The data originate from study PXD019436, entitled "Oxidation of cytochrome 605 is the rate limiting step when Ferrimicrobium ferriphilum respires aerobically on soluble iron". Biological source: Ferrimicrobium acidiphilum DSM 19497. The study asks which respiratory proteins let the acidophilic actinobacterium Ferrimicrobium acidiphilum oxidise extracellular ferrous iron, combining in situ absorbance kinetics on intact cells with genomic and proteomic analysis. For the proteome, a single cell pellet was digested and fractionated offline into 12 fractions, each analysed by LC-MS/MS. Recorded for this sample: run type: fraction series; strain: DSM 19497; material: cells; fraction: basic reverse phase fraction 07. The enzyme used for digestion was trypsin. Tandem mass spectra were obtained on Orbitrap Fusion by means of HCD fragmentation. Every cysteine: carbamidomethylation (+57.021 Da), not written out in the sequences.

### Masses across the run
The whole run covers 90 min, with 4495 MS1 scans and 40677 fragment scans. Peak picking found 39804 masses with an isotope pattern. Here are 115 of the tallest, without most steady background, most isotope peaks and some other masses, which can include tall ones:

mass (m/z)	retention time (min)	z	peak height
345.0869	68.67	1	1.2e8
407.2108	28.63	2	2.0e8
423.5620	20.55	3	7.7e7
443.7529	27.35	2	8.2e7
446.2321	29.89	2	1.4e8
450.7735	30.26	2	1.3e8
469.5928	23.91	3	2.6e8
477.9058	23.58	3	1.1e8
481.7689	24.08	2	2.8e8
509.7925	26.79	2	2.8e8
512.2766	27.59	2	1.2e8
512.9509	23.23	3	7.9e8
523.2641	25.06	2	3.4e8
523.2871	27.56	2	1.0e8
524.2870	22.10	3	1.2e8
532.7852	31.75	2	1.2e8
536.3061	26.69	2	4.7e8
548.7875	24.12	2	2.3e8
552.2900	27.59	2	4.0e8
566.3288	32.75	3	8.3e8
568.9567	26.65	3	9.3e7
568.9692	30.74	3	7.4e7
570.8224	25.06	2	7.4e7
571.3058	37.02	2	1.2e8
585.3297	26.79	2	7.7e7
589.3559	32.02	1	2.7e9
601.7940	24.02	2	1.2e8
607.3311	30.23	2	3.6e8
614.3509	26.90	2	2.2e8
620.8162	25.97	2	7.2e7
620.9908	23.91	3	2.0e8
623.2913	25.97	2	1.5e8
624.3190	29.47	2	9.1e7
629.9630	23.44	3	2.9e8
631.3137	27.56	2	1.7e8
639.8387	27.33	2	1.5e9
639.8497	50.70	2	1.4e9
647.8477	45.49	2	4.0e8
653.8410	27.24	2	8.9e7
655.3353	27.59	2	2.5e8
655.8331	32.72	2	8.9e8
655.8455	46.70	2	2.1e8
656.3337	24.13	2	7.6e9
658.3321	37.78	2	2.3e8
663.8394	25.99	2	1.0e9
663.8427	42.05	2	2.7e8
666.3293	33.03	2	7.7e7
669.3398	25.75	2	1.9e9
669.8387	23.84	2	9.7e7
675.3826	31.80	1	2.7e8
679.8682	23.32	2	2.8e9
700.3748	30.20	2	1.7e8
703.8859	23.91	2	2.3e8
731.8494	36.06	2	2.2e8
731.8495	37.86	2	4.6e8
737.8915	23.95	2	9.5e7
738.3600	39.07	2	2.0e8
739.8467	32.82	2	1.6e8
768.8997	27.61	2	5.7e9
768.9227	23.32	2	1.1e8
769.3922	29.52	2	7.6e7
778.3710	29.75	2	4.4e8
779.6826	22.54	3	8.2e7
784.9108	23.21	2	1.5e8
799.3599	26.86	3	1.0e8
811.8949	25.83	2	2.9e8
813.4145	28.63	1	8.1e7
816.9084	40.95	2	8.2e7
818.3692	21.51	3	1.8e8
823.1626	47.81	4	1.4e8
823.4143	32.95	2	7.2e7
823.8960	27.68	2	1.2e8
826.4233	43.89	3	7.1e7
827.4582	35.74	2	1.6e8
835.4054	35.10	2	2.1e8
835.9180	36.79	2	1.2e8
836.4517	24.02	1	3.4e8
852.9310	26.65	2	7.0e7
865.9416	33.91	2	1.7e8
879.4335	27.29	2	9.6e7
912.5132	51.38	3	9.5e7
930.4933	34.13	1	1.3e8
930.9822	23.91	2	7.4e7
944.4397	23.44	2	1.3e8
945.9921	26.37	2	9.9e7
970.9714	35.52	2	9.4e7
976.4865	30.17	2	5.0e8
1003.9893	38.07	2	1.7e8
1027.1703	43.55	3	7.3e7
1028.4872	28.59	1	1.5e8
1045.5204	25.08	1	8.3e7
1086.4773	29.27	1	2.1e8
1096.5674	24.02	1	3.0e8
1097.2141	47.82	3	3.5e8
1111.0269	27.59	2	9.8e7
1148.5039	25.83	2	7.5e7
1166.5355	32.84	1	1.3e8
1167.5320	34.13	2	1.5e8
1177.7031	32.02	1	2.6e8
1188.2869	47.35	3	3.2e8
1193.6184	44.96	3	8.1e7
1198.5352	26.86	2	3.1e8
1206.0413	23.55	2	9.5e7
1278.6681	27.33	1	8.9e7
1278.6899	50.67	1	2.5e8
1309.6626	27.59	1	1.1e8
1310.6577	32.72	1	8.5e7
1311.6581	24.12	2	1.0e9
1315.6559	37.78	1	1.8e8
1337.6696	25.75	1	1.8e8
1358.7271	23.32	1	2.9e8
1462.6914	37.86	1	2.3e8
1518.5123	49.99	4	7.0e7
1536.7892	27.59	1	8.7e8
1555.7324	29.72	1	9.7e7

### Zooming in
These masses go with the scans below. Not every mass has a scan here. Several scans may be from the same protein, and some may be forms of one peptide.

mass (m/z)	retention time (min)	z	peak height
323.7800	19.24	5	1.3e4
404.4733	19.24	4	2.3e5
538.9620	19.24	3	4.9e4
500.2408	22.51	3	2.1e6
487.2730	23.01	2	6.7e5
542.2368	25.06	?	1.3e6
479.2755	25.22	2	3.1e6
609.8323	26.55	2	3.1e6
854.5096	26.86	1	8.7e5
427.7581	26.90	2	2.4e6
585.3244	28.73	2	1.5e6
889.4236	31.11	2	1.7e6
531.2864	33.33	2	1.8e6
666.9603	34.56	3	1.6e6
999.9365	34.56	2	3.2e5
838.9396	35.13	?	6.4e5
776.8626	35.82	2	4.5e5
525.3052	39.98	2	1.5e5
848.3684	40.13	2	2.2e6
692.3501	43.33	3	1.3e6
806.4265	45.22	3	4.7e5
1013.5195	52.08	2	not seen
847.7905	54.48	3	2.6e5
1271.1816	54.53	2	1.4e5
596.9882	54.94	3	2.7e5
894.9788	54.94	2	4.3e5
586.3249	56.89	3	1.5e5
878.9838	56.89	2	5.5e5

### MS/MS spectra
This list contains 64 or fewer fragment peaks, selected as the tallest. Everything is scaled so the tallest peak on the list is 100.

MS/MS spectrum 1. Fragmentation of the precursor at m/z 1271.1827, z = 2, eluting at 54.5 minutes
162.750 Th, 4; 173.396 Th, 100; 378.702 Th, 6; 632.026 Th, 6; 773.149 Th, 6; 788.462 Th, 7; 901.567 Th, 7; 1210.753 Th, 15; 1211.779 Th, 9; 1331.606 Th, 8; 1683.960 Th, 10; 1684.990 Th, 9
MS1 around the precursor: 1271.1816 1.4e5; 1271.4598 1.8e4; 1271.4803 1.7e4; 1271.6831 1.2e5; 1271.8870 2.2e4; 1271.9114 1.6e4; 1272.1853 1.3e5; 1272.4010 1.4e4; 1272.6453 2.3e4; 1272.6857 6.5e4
Top candidate: TN[Deamidated]GQQGGTLSDTGLPVIILWTLGAK
Reliability: 55%
Other contenders: none of these (confidence 45%)
Fragment matches: 788.462 [y(7)]; 1210.753 [y(11)]; 1331.606 [b(14)]; 1683.960 [y(16)]

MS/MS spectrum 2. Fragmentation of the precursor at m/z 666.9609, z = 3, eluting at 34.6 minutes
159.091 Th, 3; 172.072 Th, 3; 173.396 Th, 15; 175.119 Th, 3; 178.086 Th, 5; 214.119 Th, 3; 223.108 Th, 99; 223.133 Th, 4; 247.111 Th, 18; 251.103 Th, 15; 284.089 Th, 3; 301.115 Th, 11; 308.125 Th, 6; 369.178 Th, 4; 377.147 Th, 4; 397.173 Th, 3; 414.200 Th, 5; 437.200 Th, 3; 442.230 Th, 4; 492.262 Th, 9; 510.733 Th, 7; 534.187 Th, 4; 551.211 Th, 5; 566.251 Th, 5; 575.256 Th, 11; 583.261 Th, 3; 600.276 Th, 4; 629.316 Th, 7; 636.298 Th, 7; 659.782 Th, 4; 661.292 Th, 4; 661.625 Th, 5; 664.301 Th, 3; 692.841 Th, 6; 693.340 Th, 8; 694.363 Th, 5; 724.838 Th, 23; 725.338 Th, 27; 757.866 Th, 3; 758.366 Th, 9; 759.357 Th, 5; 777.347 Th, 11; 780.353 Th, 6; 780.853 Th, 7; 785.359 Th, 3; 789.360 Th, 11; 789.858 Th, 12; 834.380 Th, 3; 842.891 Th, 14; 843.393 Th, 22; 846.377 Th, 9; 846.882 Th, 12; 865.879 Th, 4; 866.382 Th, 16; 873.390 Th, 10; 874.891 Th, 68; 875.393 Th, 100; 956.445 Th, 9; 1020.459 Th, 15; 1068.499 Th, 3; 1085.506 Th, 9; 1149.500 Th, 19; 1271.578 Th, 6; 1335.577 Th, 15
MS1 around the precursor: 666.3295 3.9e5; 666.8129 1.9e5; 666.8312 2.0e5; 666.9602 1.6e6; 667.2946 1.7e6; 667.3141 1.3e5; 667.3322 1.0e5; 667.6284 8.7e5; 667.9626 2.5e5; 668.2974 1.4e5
Top candidate: SYGNELWEFDEHGLM[Oxidation]R
Reliability: 99%
Fragment matches: 159.091 [Imm-W]; 172.072 [internal GN]; 175.119 [y(1)]; 223.108 [a(2)]; 251.103 [b(2)]; 301.115 [internal GNE]; 308.125 [b(3)]; 414.200 [internal GNEL]; 437.200 [y(7)(2+)]; 492.262 [y(4)]; 510.733 [y(8)(2+)]; 534.187 [b(5)-NH3]; 551.211 [b(5)]; 566.251 [y(9)-H2O(2+)]; 575.256 [y(9)(2+)]; 629.316 [y(5)]; 636.298 [a(6)]; 659.782 [y(10)-NH3(2+)]; 661.292 [parent-NH3(3+)]; 661.625 [parent-NH3(3+) 13C]; 664.301 [b(6)]; 692.841 [y(11)-CH4SO(2+)]; 693.340 [y(11)-CH4SO(2+) 13C]; 694.363 [y(6)-CH4SO]; 724.838 [y(11)(2+)]; 725.338 [y(11)(2+) 13C]; 758.366 [y(6)]; 780.353 [y(12)-H2O(2+)]; 780.853 [y(12)-NH3(2+)]; 789.360 [y(12)(2+)]; 789.858 [y(12)(2+) 13C]; 842.891 [y(14)-CH4SO(2+)]; 843.393 [y(14)-CH4SO(2+) 13C]; 846.377 [y(13)(2+)]; 846.882 [y(13)(2+) 13C]; 865.879 [y(14)-H2O(2+)]; 866.382 [y(14)-NH3(2+)]; 873.390 [y(7)]; 874.891 [y(14)(2+)]; 875.393 [y(14)(2+) 13C]; 1020.459 [y(8)]; 1085.506 [y(9)-CH4SO]; 1149.500 [y(9)]; 1271.578 [y(10)-CH4SO]; 1335.577 [y(10)]

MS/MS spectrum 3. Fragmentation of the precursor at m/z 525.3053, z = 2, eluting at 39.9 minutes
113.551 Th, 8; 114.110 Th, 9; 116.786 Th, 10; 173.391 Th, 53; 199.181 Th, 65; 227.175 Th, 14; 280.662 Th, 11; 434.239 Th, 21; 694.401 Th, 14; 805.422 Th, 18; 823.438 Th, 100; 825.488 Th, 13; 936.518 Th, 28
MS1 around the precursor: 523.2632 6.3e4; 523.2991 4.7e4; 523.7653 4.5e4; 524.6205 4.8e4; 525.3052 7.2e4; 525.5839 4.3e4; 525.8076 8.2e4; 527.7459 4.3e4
Top candidate: IIEFLTWK
Reliability: 99%
Fragment matches: 199.181 [a(2)]; 227.175 [b(2)]; 434.239 [y(3)]; 805.422 [y(6)-H2O]; 823.438 [y(6)]; 936.518 [y(7)]

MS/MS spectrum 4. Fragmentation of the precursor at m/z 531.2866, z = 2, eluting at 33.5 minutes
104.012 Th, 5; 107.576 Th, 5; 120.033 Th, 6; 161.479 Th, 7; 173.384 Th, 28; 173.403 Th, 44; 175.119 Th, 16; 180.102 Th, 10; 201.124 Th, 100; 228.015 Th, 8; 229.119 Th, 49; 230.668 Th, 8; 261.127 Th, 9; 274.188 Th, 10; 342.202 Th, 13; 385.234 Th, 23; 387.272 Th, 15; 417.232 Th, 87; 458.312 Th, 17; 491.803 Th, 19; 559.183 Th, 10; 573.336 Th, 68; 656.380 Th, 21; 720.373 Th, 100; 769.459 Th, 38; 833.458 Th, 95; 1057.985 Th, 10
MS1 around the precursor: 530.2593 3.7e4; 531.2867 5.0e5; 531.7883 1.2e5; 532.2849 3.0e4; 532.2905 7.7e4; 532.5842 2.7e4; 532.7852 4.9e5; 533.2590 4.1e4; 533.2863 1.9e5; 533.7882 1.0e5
Top candidate: DILM[Oxidation]DAIVR
Reliability: 99%
Fragment matches: 175.119 [y(1)]; 201.124 [a(2)]; 229.119 [b(2)]; 261.127 [internal LM[Oxidation]]; 274.188 [y(2)]; 342.202 [b(3)]; 385.234 [y(7)-CH4SO(2+)]; 387.272 [y(3)]; 417.232 [y(7)(2+)]; 458.312 [y(4)]; 573.336 [y(5)]; 720.373 [y(6)]; 769.459 [y(7)-CH4SO]; 833.458 [y(7)]

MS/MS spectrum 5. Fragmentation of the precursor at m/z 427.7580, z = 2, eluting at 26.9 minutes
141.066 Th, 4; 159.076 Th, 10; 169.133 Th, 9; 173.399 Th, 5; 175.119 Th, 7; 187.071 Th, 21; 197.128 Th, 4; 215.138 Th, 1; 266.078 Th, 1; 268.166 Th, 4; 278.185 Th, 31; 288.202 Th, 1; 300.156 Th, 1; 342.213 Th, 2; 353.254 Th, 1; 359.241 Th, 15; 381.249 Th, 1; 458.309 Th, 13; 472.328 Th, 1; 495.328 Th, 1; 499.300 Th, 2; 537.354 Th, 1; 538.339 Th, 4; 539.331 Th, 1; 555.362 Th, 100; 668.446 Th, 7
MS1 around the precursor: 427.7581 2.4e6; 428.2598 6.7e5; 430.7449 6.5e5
Top candidate: GEIPVALR
Reliability: 99%
Fragment matches: 159.076 [a(2)]; 169.133 [internal PV-CO]; 175.119 [y(1)]; 187.071 [b(2)]; 197.128 [internal PV]; 268.166 [internal PVA]; 278.185 [y(5)(2+)]; 288.202 [y(2)]; 300.156 [b(3)]; 342.213 [y(3)-NH3]; 359.241 [y(3)]; 381.249 [internal IPVA]; 458.309 [y(4)]; 538.339 [y(5)-NH3]; 555.362 [y(5)]; 668.446 [y(6)]

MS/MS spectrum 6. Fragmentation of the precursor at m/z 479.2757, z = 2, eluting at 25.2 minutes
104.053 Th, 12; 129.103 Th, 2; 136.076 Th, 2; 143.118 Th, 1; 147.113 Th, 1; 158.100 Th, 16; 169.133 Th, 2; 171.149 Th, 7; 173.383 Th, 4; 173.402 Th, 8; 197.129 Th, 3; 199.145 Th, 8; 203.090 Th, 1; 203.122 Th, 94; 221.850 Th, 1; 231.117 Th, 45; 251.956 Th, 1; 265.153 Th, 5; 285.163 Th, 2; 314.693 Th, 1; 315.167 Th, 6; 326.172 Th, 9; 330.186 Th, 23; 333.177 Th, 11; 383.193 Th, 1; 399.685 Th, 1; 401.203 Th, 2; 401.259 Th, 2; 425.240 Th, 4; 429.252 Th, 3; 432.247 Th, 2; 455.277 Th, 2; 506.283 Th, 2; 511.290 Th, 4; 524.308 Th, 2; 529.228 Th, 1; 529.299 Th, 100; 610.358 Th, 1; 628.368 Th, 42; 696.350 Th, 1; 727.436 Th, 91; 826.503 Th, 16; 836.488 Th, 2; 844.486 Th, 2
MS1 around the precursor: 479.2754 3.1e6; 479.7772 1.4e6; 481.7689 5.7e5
Top candidate: MVVVPVEGK
Reliability: 99%
Fragment matches: 104.053 [Imm-M]; 129.103 [y(1)-H2O]; 147.113 [y(1)]; 169.133 [internal VP-CO]; 171.149 [internal VV-CO]; 197.129 [internal VP]; 199.145 [internal VV]; 203.122 [a(2)]; 231.117 [b(2)]; 265.153 [y(5)(2+)]; 315.167 [y(3)-H2O]; 326.172 [internal PVE]; 330.186 [b(3)]; 333.177 [y(3)]; 383.193 [internal PVEG]; 401.259 [a(4)]; 425.240 [internal VPVE]; 429.252 [b(4)]; 432.247 [y(4)]; 511.290 [y(5)-H2O]; 529.299 [y(5)]; 610.358 [y(6)-H2O]; 628.368 [y(6)]; 727.436 [y(7)]; 826.503 [y(8)]

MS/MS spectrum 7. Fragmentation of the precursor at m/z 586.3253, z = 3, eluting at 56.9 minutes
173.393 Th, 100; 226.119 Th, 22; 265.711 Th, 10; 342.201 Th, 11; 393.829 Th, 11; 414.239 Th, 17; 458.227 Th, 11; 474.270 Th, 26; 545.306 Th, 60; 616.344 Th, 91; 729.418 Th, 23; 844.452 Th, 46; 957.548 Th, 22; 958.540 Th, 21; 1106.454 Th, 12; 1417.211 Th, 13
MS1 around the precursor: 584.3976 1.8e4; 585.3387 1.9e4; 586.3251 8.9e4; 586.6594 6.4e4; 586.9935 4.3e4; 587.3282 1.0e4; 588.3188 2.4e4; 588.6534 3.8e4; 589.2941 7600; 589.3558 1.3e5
Top candidate: GSVVASWLLDLAADALR
Reliability: 90%
Fragment matches: 226.119 [b(3)-H2O]; 414.239 [b(5)]; 474.270 [y(4)]; 545.306 [y(5)]; 616.344 [y(6)]; 729.418 [y(7)]; 844.452 [y(8)]; 957.548 [y(9)]

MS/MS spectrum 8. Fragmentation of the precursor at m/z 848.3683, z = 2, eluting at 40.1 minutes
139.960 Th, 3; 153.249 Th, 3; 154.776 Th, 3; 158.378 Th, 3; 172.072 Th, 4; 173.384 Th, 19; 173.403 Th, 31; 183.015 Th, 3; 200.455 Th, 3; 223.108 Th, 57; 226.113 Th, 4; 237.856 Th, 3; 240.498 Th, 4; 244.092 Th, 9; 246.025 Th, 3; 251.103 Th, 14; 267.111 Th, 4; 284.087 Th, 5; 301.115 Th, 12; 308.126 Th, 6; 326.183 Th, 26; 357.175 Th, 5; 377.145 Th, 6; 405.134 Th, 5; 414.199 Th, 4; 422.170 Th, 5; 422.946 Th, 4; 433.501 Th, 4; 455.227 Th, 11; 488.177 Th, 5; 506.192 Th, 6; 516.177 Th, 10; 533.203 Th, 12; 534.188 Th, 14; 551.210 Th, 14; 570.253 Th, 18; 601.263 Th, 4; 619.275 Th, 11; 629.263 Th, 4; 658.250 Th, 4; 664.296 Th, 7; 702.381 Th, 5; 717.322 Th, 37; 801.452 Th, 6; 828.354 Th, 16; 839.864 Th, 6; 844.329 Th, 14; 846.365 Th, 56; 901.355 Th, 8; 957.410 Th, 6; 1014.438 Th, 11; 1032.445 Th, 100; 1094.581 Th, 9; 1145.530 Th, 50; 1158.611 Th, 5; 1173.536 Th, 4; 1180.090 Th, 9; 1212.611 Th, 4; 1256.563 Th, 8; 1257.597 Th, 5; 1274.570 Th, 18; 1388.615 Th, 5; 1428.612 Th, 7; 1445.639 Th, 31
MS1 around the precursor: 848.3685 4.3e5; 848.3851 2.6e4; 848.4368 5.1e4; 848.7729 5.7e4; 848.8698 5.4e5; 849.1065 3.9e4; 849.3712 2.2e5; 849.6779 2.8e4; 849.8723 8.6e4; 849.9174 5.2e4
Relative to scan 2, this peptide measures about 303.14 Da lighter. Shared peaks include that scan's b(2), b(3), b(5) and b(6). Shifted by that mass: scan 2's y(5) to 326.183 (y(3) here), y(6) to 455.227 (y(4) here), y(7) to 570.253 (y(5) here), y(8) to 717.322 (y(6) here), y(9) to 846.365 (y(7) here).
Top candidate: SYGNELWEFDEHGL
Reliability: 99%
Fragment matches: 172.072 [internal GN]; 223.108 [a(2)]; 244.092 [internal NE]; 251.103 [b(2)]; 267.111 [internal EH]; 301.115 [internal GNE]; 308.126 [b(3)]; 326.183 [y(3)]; 357.175 [internal NEL]; 414.199 [internal GNEL]; 422.170 [b(4)]; 455.227 [y(4)]; 533.203 [b(5)-H2O]; 534.188 [b(5)-NH3]; 551.210 [b(5)]; 570.253 [y(5)]; 664.296 [b(6)]; 717.322 [y(6)]; 828.354 [y(7)-H2O]; 839.864 [parent-NH3(2+)]; 846.365 [y(7)]; 1014.438 [y(8)-H2O]; 1032.445 [y(8)]; 1145.530 [y(9)]; 1256.563 [y(10)-H2O]; 1274.570 [y(10)]; 1388.615 [y(11)]; 1428.612 [y(12)-NH3]; 1445.639 [y(12)]

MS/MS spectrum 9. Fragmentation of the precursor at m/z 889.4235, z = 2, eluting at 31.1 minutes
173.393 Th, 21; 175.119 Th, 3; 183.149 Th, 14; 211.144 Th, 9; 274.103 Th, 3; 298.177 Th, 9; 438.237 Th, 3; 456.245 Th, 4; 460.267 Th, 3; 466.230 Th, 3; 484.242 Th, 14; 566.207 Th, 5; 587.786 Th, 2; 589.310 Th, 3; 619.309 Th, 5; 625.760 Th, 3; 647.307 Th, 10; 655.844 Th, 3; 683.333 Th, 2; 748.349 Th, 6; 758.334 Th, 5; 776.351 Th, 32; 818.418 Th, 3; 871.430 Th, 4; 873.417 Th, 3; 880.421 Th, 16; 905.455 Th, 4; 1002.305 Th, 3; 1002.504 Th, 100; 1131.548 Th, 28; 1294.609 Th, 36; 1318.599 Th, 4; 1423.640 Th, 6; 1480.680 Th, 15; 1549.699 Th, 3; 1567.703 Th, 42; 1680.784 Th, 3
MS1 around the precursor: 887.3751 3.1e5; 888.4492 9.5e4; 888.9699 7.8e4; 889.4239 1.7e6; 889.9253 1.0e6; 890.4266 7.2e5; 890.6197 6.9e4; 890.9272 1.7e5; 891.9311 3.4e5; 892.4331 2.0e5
Top candidate: PLSGEYEPSTQEWVR
Reliability: 99%
Fragment matches: 175.119 [y(1)]; 183.149 [a(2)]; 211.144 [b(2)]; 274.103 [internal SGE]; 298.177 [b(3)]; 456.245 [a(5)]; 460.267 [y(3)]; 466.230 [b(5)-H2O]; 484.242 [b(5)]; 589.310 [y(4)]; 619.309 [a(6)]; 647.307 [b(6)]; 748.349 [a(7)]; 758.334 [b(7)-H2O]; 776.351 [b(7)]; 818.418 [y(6)]; 880.421 [parent-H2O(2+)]; 905.455 [y(7)]; 1002.504 [y(8)]; 1131.548 [y(9)]; 1294.609 [y(10)]; 1318.599 [b(12)]; 1423.640 [y(11)]; 1480.680 [y(12)]; 1549.699 [y(13)-H2O]; 1567.703 [y(13)]; 1680.784 [y(14)]

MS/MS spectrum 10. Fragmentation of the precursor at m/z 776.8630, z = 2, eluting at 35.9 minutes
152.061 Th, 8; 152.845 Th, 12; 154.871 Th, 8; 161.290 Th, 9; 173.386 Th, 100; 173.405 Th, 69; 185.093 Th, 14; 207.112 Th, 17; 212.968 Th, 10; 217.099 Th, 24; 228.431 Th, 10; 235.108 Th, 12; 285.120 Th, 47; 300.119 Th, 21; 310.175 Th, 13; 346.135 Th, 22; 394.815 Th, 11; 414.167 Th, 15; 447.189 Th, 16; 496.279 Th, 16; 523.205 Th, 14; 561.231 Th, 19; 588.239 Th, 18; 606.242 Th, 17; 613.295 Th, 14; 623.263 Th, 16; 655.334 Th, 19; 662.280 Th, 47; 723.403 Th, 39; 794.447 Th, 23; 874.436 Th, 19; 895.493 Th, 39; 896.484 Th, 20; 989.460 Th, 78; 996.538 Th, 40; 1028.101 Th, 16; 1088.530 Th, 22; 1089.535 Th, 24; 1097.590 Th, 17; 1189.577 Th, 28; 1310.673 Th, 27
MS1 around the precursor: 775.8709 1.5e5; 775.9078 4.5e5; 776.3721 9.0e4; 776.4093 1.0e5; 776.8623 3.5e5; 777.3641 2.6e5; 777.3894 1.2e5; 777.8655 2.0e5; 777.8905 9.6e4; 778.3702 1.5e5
Top candidate: FSETVDVITFEHE
Reliability: 99%
Fragment matches: 207.112 [a(2)]; 217.099 [b(2)-H2O]; 235.108 [b(2)]; 285.120 [y(2)]; 414.167 [y(3)]; 447.189 [b(4)-H2O]; 561.231 [y(4)]; 662.280 [y(5)]; 874.436 [y(7)]; 989.460 [y(8)]; 1088.530 [y(9)]; 1089.535 [y(9) 13C]; 1189.577 [y(10)]

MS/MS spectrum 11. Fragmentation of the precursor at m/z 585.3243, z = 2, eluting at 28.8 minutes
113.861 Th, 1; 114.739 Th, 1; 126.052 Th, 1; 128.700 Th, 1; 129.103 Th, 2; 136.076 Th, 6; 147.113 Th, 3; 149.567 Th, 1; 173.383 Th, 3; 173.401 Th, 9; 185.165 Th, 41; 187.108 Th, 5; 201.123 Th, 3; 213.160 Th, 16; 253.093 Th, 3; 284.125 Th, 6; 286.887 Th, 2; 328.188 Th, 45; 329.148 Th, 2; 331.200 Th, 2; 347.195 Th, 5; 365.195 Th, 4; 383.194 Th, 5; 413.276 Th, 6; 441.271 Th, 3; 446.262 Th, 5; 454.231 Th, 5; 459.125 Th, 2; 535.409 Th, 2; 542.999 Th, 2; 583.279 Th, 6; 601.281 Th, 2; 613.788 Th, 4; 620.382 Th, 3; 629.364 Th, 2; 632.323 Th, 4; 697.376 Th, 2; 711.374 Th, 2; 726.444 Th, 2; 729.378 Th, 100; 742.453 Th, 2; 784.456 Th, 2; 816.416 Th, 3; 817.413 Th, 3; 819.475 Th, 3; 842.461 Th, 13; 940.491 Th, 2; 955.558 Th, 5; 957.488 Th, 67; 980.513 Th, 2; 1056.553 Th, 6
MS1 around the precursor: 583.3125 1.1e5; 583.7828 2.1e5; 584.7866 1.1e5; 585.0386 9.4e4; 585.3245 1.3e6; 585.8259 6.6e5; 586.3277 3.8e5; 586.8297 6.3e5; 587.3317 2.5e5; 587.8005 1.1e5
Top candidate: LVDLPGEVAEK
Reliability: 99%
Fragment matches: 129.103 [y(1)-H2O]; 147.113 [y(1)]; 185.165 [a(2)]; 213.160 [b(2)]; 284.125 [internal PGE]; 328.188 [b(3)]; 347.195 [y(3)]; 365.195 [y(7)(2+)]; 383.194 [internal DLPG]; 413.276 [a(4)]; 441.271 [b(4)]; 446.262 [y(4)]; 454.231 [internal PGEVA]; 632.323 [y(6)]; 711.374 [y(7)-H2O]; 729.378 [y(7)]; 842.461 [y(8)]; 957.488 [y(9)]; 1056.553 [y(10)]

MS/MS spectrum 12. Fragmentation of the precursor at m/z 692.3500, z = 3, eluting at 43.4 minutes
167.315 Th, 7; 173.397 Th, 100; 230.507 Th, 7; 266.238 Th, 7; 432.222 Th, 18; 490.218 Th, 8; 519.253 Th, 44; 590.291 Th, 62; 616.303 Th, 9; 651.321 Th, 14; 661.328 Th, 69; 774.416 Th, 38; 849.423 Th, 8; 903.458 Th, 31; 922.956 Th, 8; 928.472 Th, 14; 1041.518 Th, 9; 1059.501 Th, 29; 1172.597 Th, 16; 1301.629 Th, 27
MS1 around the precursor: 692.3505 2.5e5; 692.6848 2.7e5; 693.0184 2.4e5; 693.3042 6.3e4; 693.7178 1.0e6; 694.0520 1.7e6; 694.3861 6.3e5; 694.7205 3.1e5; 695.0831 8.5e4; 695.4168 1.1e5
Top candidate: Q[Deamidated]KDALEIEMLELAASAADR
Reliability: 70%
Other contenders: none of these (confidence 30%)
Fragment matches: 432.222 [y(4)]; 519.253 [y(5)]; 590.291 [y(6)]; 651.321 [b(11)(2+)]; 661.328 [y(7)]; 774.416 [y(8)]; 849.423 [b(16)-NH3(2+)]; 903.458 [y(9)]; 928.472 [b(8)]; 1059.501 [b(9)]; 1172.597 [b(10)]; 1301.629 [b(11)]

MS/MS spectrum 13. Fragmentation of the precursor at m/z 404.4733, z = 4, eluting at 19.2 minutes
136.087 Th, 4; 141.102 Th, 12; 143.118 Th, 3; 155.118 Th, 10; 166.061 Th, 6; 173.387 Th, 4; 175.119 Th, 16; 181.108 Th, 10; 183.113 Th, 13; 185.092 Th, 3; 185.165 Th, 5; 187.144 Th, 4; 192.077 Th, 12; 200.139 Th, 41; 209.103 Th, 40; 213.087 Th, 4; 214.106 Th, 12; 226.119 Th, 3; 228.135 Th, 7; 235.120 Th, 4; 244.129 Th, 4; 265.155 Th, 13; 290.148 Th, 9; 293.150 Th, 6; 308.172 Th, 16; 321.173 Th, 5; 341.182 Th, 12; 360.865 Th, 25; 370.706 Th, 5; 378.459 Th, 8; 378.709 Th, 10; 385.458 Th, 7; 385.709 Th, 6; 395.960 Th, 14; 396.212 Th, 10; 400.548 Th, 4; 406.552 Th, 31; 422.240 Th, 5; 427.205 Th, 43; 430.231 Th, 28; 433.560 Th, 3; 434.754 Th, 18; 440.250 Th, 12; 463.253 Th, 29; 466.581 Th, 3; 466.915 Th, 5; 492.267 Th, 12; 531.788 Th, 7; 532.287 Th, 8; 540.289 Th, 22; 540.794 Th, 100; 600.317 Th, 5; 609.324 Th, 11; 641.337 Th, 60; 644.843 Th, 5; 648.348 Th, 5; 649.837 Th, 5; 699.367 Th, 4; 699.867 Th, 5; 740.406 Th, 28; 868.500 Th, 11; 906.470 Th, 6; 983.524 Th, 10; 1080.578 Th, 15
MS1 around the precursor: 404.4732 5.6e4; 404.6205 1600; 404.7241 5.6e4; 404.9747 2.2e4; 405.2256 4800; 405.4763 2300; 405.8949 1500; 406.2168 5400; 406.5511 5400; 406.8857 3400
Top candidate: NLVAHPDKVTIHDR
Reliability: 99%
Fragment matches: 175.119 [y(1)]; 181.108 [internal AH-CO]; 185.092 [internal PD-CO]; 200.139 [a(2)]; 209.103 [internal AH]; 213.087 [internal PD]; 214.106 [y(3)(2+)]; 228.135 [b(2)]; 235.120 [internal HP]; 244.129 [internal DK]; 290.148 [y(2)]; 308.172 [internal VAH]; 321.173 [y(5)(2+)]; 341.182 [internal PDK]; 360.865 [y(9)(3+)]; 370.706 [y(6)(2+)]; 406.552 [y(10)(3+)]; 427.205 [y(3)]; 430.231 [y(11)(3+)]; 434.754 [y(7)(2+)]; 440.250 [internal PDKV]; 463.253 [y(12)(3+)]; 492.267 [y(8)(2+)]; 531.788 [y(9)-H2O(2+)]; 532.287 [y(9)-H2O(2+) 13C]; 540.289 [y(4)]; 540.794 [y(9)(2+)]; 600.317 [y(10)-H2O(2+)]; 609.324 [y(10)(2+)]; 641.337 [y(5)]; 644.843 [y(11)(2+)]; 740.406 [y(6)]; 868.500 [y(7)]; 983.524 [y(8)]; 1080.578 [y(9)]

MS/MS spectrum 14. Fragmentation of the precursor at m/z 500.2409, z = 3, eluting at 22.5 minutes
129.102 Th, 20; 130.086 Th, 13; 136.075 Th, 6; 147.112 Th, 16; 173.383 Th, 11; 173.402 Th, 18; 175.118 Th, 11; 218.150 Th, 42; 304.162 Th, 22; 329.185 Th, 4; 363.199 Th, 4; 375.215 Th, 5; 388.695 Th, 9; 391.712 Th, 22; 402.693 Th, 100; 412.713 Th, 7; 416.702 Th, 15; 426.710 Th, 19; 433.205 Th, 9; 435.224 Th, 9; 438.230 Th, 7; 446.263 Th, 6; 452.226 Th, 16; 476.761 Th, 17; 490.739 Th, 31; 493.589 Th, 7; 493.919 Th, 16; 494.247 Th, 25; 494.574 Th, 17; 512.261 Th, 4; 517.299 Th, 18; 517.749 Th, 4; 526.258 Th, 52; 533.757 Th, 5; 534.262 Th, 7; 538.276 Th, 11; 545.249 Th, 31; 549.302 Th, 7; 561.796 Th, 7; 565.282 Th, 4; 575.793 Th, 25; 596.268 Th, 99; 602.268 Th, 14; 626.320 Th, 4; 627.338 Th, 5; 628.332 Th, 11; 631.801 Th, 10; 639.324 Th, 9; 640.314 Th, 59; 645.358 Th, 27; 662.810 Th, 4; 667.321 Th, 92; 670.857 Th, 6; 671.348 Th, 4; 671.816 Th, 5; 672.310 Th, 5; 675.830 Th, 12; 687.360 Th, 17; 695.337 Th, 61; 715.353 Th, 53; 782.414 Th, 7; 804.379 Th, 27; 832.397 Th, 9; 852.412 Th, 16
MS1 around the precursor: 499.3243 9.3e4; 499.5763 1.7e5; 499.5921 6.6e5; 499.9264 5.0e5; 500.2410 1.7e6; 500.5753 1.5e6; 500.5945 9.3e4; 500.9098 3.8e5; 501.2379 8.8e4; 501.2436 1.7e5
Top candidate: RAFYEHVYEER
Reliability: 99%
Fragment matches: 136.075 [Imm-Y]; 175.118 [y(1)]; 304.162 [y(2)]; 375.215 [b(3)]; 402.693 [b(6)(2+)]; 416.702 [y(6)(2+)]; 433.205 [y(3)]; 452.226 [b(7)(2+)]; 533.757 [b(8)(2+)]; 538.276 [b(4)]; 596.268 [y(4)]; 639.324 [a(5)]; 667.321 [b(5)]; 695.337 [y(5)]; 804.379 [b(6)]; 832.397 [y(6)]
Apparently also in the isolation window: RWSDGLHQAVEAK [z=3] - 147.112 [y(1)]; 218.150 [y(2)]; 446.263 [y(4)]; 517.299 [y(5)]; 545.249 [b(4)]; 602.268 [b(5)]; 645.358 [y(6)]; 715.353 [b(6)]; 782.414 [y(7)]; 852.412 [b(7)]

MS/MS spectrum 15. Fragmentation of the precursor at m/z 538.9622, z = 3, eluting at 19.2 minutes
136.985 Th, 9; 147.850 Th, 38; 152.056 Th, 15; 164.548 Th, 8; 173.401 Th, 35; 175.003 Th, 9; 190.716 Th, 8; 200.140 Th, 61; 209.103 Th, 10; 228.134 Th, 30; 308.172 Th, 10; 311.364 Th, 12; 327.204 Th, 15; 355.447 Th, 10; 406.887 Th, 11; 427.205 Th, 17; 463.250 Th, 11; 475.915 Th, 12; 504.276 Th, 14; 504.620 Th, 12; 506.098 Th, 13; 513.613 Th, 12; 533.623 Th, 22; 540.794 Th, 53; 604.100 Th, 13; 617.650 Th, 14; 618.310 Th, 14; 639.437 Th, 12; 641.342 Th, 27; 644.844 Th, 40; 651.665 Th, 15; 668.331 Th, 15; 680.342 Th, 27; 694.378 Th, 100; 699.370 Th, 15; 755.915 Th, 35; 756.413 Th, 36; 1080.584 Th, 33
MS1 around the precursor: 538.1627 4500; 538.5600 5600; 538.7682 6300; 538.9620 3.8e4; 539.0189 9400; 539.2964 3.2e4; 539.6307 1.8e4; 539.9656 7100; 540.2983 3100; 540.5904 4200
Same neutral mass as scan 13, in a different charge state and at about the same time. Shared peaks include scan 13's b(2), y(3), y(5), y(9), y(9)(2+) and y(11)(2+).
Top candidate: NLVAHPDKVTIHDR
Reliability: 90%
Fragment matches: 200.140 [a(2)]; 209.103 [internal AH]; 228.134 [b(2)]; 308.172 [b(6)-NH3(2+)]; 327.204 [b(3)]; 427.205 [y(3)]; 540.794 [y(9)(2+)]; 641.342 [y(5)]; 644.844 [y(11)(2+)]; 694.378 [y(12)(2+)]; 1080.584 [y(9)]

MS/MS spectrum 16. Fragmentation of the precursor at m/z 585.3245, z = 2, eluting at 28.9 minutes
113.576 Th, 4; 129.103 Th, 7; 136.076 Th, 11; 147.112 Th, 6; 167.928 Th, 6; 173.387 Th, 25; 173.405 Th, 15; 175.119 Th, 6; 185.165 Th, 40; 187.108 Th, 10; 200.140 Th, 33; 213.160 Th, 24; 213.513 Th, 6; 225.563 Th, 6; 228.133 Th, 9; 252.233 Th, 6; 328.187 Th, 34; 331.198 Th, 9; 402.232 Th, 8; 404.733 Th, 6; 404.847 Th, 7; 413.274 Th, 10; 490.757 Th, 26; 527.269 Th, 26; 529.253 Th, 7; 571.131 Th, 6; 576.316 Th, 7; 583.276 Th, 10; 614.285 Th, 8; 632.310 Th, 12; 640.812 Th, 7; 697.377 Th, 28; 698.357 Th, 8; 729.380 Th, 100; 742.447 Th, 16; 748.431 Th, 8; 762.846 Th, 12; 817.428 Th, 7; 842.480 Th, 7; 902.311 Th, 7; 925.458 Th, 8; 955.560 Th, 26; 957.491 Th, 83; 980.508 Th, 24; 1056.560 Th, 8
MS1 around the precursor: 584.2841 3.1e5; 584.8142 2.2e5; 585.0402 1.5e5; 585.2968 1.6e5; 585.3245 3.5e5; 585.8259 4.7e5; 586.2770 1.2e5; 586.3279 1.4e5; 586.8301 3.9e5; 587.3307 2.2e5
Same precursor as scan 11 and at about the same time. Recurring here: that scan's b(2), b(3), y(1), y(7), y(9) and y(10).
Top candidate: LVDLPGEVAEK
Reliability: 99%
Fragment matches: 129.103 [y(1)-H2O]; 147.112 [y(1)]; 185.165 [a(2)]; 213.160 [b(2)]; 328.187 [b(3)]; 576.316 [parent-H2O(2+)]; 583.276 [internal PGEVAE]; 729.380 [y(7)]; 957.491 [y(9)]; 1056.560 [y(10)]

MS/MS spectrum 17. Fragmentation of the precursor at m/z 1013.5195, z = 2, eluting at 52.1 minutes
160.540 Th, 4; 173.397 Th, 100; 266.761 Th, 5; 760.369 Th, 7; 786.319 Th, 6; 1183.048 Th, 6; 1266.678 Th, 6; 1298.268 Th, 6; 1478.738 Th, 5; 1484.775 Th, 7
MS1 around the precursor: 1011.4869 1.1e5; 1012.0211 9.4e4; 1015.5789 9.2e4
Top candidate: LAYLSPPYFLTPVASSWN
Reliability: 60%
Other contenders: none of these (confidence 40%)
Fragment matches: 760.369 [y(7)]; 1266.678 [b(11)]; 1478.738 [y(13)]

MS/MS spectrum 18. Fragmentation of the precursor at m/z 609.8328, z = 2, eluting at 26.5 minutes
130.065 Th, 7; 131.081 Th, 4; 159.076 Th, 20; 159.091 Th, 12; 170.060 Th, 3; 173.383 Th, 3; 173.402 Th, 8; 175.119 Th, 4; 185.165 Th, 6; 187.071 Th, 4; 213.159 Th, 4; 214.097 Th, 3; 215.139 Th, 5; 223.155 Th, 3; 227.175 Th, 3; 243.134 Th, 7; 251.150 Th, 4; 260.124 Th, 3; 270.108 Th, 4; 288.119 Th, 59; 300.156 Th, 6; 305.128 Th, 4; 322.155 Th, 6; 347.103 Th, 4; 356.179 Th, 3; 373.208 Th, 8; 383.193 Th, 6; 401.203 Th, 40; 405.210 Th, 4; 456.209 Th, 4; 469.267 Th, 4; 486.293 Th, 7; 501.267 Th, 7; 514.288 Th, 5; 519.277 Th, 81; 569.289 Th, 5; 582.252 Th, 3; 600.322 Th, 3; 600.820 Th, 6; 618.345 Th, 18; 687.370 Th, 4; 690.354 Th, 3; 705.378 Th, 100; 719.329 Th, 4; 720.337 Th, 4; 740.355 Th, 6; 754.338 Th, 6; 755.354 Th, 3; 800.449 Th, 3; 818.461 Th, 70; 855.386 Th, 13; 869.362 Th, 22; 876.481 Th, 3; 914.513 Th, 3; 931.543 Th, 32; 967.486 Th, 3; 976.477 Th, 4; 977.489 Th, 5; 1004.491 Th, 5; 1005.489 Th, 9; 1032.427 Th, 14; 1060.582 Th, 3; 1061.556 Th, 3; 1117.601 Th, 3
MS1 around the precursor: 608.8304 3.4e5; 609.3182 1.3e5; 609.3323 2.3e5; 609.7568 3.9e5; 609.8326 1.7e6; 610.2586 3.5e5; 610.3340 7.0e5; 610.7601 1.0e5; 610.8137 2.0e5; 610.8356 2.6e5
Top candidate: TGELISVPSSTK
Reliability: 99%
Fragment matches: 131.081 [a(2)]; 159.076 [b(2)]; 187.071 [internal GE]; 215.139 [internal EL-CO]; 227.175 [internal LI]; 243.134 [internal EL]; 260.124 [a(3)]; 270.108 [b(3)-H2O]; 288.119 [b(3)]; 300.156 [internal GEL]; 373.208 [a(4)]; 383.193 [b(4)-H2O]; 401.203 [b(4)]; 486.293 [a(5)]; 501.267 [y(5)-H2O]; 514.288 [b(5)]; 519.277 [y(5)]; 618.345 [y(6)]; 687.370 [y(7)-H2O]; 705.378 [y(7)]; 800.449 [y(8)-H2O]; 818.461 [y(8)]; 914.513 [y(9)-NH3]; 931.543 [y(9)]; 1060.582 [y(10)]; 1117.601 [y(11)]

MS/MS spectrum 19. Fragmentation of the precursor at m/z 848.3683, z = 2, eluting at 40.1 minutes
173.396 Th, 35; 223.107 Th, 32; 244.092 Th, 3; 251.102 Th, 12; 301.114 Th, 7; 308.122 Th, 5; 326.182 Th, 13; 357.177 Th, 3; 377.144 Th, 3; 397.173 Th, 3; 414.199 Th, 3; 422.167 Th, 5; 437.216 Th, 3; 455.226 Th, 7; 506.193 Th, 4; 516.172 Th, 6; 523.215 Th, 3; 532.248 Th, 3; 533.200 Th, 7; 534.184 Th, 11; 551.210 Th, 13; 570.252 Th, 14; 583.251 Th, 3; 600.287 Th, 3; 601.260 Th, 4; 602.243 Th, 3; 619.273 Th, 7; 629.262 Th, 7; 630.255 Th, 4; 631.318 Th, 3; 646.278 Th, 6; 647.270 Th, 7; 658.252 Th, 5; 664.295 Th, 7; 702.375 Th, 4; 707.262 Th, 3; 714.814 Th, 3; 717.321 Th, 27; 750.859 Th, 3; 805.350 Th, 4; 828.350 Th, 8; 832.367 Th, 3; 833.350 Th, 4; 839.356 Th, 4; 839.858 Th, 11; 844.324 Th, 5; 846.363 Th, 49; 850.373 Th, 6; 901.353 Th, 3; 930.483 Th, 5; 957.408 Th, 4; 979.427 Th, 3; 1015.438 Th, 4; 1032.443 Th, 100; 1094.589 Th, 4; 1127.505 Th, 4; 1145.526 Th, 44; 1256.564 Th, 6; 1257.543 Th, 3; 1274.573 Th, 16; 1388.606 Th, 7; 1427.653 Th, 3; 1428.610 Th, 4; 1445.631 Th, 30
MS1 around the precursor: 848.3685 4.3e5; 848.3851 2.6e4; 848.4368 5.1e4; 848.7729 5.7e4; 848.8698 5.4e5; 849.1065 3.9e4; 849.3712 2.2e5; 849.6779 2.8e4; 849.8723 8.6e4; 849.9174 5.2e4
Same precursor as scan 8 and at about the same time. Shared peaks include that scan's y(5), y(6), y(7), y(8), y(9), y(10), y(11) and y(12).
Top candidate: SYGNELWEFDEHGL
Reliability: 99%
Fragment matches: 223.107 [a(2)]; 244.092 [internal NE]; 251.102 [b(2)]; 301.114 [internal GNE]; 308.122 [b(3)]; 326.182 [y(3)]; 357.177 [internal NEL]; 414.199 [internal GNEL]; 422.167 [b(4)]; 437.216 [y(4)-H2O]; 455.226 [y(4)]; 523.215 [a(5)]; 533.200 [b(5)-H2O]; 534.184 [b(5)-NH3]; 551.210 [b(5)]; 570.252 [y(5)]; 646.278 [b(6)-H2O]; 647.270 [b(6)-NH3]; 664.295 [b(6)]; 714.814 [y(12)-NH3(2+)]; 717.321 [y(6)]; 828.350 [y(7)-H2O]; 832.367 [b(7)-H2O]; 833.350 [b(7)-NH3]; 839.356 [parent-H2O(2+)]; 839.858 [parent-NH3(2+)]; 846.363 [y(7)]; 850.373 [b(7)]; 1032.443 [y(8)]; 1145.526 [y(9)]; 1256.564 [y(10)-H2O]; 1274.573 [y(10)]; 1388.606 [y(11)]; 1428.610 [y(12)-NH3]; 1445.631 [y(12)]

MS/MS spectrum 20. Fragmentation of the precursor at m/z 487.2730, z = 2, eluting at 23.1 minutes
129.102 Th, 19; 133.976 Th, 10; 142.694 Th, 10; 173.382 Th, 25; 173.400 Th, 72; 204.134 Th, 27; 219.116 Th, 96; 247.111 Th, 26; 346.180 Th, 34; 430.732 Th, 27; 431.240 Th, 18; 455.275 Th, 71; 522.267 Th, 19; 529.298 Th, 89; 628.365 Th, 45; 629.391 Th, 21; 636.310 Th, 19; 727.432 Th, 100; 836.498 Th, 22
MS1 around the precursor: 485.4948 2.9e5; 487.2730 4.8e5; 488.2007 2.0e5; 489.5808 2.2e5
Against scan 6, the neutral mass is about 15.99 Da heavier. Shared peaks include that scan's y(5), y(6) and y(7). Shifted by that mass: that scan's b(2) to 247.111, b(3) to 346.180.
Top candidate: M[Oxidation]VVVPVEGK
Reliability: 99%
Fragment matches: 129.102 [y(1)-H2O]; 204.134 [y(2)]; 219.116 [a(2)]; 247.111 [b(2)]; 346.180 [b(3)]; 455.275 [parent-CH4SO(2+)]; 529.298 [y(5)]; 628.365 [y(6)]; 727.432 [y(7)]

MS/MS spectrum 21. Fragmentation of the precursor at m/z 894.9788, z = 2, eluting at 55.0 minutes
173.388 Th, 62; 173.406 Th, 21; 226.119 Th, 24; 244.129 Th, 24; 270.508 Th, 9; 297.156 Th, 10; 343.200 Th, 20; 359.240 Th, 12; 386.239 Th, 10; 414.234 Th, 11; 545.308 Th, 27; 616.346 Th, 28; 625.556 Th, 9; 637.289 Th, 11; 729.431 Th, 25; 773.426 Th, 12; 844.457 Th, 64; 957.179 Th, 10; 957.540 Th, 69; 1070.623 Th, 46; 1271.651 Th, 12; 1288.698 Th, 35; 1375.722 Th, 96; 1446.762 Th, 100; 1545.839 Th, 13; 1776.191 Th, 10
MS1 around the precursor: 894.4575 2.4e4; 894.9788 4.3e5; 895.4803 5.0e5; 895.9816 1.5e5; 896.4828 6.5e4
Against scan 7, this peptide measures about 31.99 Da heavier. The peaks in common include that scan's b(5), y(5), y(6), y(7), y(8) and y(9).
Top candidate: GSVVASW[Dioxidation]LLDLAADALR
Reliability: 90%
Fragment matches: 226.119 [b(3)-H2O]; 244.129 [b(3)]; 343.200 [b(4)]; 359.240 [y(3)]; 386.239 [a(5)]; 414.234 [b(5)]; 545.308 [y(5)]; 616.346 [y(6)]; 729.431 [y(7)]; 773.426 [y(14)(2+)]; 844.457 [y(8)]; 957.540 [y(9)]; 1070.623 [y(10)]; 1271.651 [y(11)-NH3]; 1288.698 [y(11)]; 1375.722 [y(12)]; 1446.762 [y(13)]; 1545.839 [y(14)]

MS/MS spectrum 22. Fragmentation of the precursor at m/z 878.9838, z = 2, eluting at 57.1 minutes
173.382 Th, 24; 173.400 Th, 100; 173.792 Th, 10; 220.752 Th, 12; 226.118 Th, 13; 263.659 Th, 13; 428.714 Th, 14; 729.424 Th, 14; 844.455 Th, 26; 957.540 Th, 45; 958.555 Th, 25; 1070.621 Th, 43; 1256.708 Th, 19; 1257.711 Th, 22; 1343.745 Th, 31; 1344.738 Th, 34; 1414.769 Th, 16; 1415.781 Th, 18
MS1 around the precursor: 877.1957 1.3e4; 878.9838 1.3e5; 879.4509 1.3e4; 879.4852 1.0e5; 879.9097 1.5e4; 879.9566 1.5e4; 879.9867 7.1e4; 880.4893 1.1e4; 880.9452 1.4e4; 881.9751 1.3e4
Same neutral mass as scan 7, at another charge and at about the same time. The peaks in common include that scan's y(7), y(8) and y(9).
Top candidate: GSVVASWLLDLAADALR
Reliability: 90%
Fragment matches: 226.118 [b(3)-H2O]; 729.424 [y(7)]; 844.455 [y(8)]; 957.540 [y(9)]; 1070.621 [y(10)]; 1256.708 [y(11)]; 1257.711 [y(11) 13C]; 1343.745 [y(12)]; 1344.738 [y(12) 13C]; 1414.769 [y(13)]; 1415.781 [y(13) 13C]

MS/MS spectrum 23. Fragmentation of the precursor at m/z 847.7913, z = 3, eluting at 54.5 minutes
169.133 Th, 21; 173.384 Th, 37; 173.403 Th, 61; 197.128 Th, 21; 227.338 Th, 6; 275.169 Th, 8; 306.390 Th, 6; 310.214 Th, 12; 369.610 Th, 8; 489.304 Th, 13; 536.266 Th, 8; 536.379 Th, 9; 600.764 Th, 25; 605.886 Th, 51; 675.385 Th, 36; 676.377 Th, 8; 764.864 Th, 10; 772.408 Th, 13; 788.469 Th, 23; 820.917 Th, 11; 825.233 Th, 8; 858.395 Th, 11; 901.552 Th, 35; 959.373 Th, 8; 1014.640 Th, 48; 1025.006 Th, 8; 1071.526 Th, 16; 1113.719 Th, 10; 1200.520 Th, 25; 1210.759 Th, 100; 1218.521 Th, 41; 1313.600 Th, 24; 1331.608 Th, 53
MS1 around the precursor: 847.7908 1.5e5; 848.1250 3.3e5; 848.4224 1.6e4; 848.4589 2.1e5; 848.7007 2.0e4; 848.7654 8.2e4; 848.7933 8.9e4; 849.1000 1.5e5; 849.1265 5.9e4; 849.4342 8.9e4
Top candidate: TN[Deamidated]GQQGGTLSDTGLPVIILWTLGAK
Reliability: 65%
Other contenders: TNGQQ[Deamidated]GGTLSDTGLPVIILWTLGAK (confidence 10%); TNGQ[Deamidated]QGGTLSDTGLPVIILWTLGAK (confidence 10%); none of these (confidence 15%)
Localization is not certain.
Fragment matches under the best match: 169.133 [internal PV-CO]; 197.128 [internal PV]; 275.169 [y(3)]; 310.214 [internal LPV]; 489.304 [y(5)]; 536.379 [internal PVIIL]; 605.886 [y(11)(2+)]; 675.385 [y(6)]; 788.469 [y(7)]; 858.395 [b(9)]; 901.552 [y(8)]; 1014.640 [y(9)]; 1113.719 [y(10)]; 1200.520 [b(13)-H2O]; 1210.759 [y(11)]; 1218.521 [b(13)]; 1313.600 [b(14)-H2O]; 1331.608 [b(14)]

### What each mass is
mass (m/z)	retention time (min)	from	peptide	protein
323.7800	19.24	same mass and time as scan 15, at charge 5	NLVAHPDKVTIHDR	Putative nitroreductase (A0A0D8FQU7)
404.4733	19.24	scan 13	NLVAHPDKVTIHDR	Putative nitroreductase (A0A0D8FQU7)
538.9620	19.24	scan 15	NLVAHPDKVTIHDR	Putative nitroreductase (A0A0D8FQU7)
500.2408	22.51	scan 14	RAFYEHVYEER	bluB
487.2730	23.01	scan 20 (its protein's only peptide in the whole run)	M[Oxidation]VVVPVEGK	trpD (rests on one peptide)
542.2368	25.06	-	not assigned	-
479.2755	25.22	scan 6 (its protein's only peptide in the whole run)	MVVVPVEGK	trpD (rests on one peptide)
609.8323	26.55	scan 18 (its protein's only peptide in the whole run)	TGELISVPSSTK	citS (rests on one peptide)
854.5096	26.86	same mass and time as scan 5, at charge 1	GEIPVALR	Putative peptidase (A0A0D8FXW7)
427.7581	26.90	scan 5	GEIPVALR	Putative peptidase (A0A0D8FXW7)
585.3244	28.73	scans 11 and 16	LVDLPGEVAEK	bluB
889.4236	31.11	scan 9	PLSGEYEPSTQEWVR	Putative nitroreductase (A0A0D8FQU7)
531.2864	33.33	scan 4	DILM[Oxidation]DAIVR	Putative nitroreductase (A0A0D8FQU7)
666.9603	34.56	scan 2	SYGNELWEFDEHGLM[Oxidation]R	SnoaL-like domain protein (A0A0D8FV33)
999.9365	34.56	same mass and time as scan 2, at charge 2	SYGNELWEFDEHGLM[Oxidation]R	SnoaL-like domain protein (A0A0D8FV33)
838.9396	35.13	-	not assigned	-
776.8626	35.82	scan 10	FSETVDVITFEHE	purK
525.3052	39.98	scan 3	IIEFLTWK	SnoaL-like domain protein (A0A0D8FV33)
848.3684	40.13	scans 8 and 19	SYGNELWEFDEHGL	SnoaL-like domain protein (A0A0D8FV33)
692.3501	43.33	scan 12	Q[Deamidated]KDALEIEMLELAASAADR (uncertain)	Putative peptidase (A0A0D8FXW7), if the peptide is right
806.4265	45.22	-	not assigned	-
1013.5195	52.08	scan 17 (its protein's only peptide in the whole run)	LAYLSPPYFLTPVASSWN (uncertain)	Uncharacterized protein (A0A0D8FY17), if the peptide is right (rests on one peptide)
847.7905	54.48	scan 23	TN[Deamidated]GQQGGTLSDTGLPVIILWTLGAK (site uncertain)	Putative nitroreductase (A0A0D8FQU7)
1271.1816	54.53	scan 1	TN[Deamidated]GQQGGTLSDTGLPVIILWTLGAK (uncertain)	Putative nitroreductase (A0A0D8FQU7), if the peptide is right
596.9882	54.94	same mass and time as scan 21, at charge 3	GSVVASW[Dioxidation]LLDLAADALR	gndA
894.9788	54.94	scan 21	GSVVASW[Dioxidation]LLDLAADALR	gndA
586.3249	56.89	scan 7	GSVVASWLLDLAADALR	gndA
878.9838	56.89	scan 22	GSVVASWLLDLAADALR	gndA

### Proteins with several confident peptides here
- Scans 2, 3, 8 and 19: 3 peptides of SnoaL-like domain protein (FEAC_10700, A0A0D8FV33). These scans cover residues 58-65 and 104-119 of its 153 residues.
- Scans 4, 9, 13, 15 and 23: 4 peptides of Putative nitroreductase (FEAC_26080, A0A0D8FQU7). These scans cover residues 2-16, 25-49 and 85-107 of its 148 residues. Scan 1 may belong here too.
- Scans 11, 14 and 16: 2 peptides of 5,6-dimethylbenzimidazole synthase (bluB, A0A0D8FWG3). These scans cover residues 61-71 and 216-226 of its 228 residues.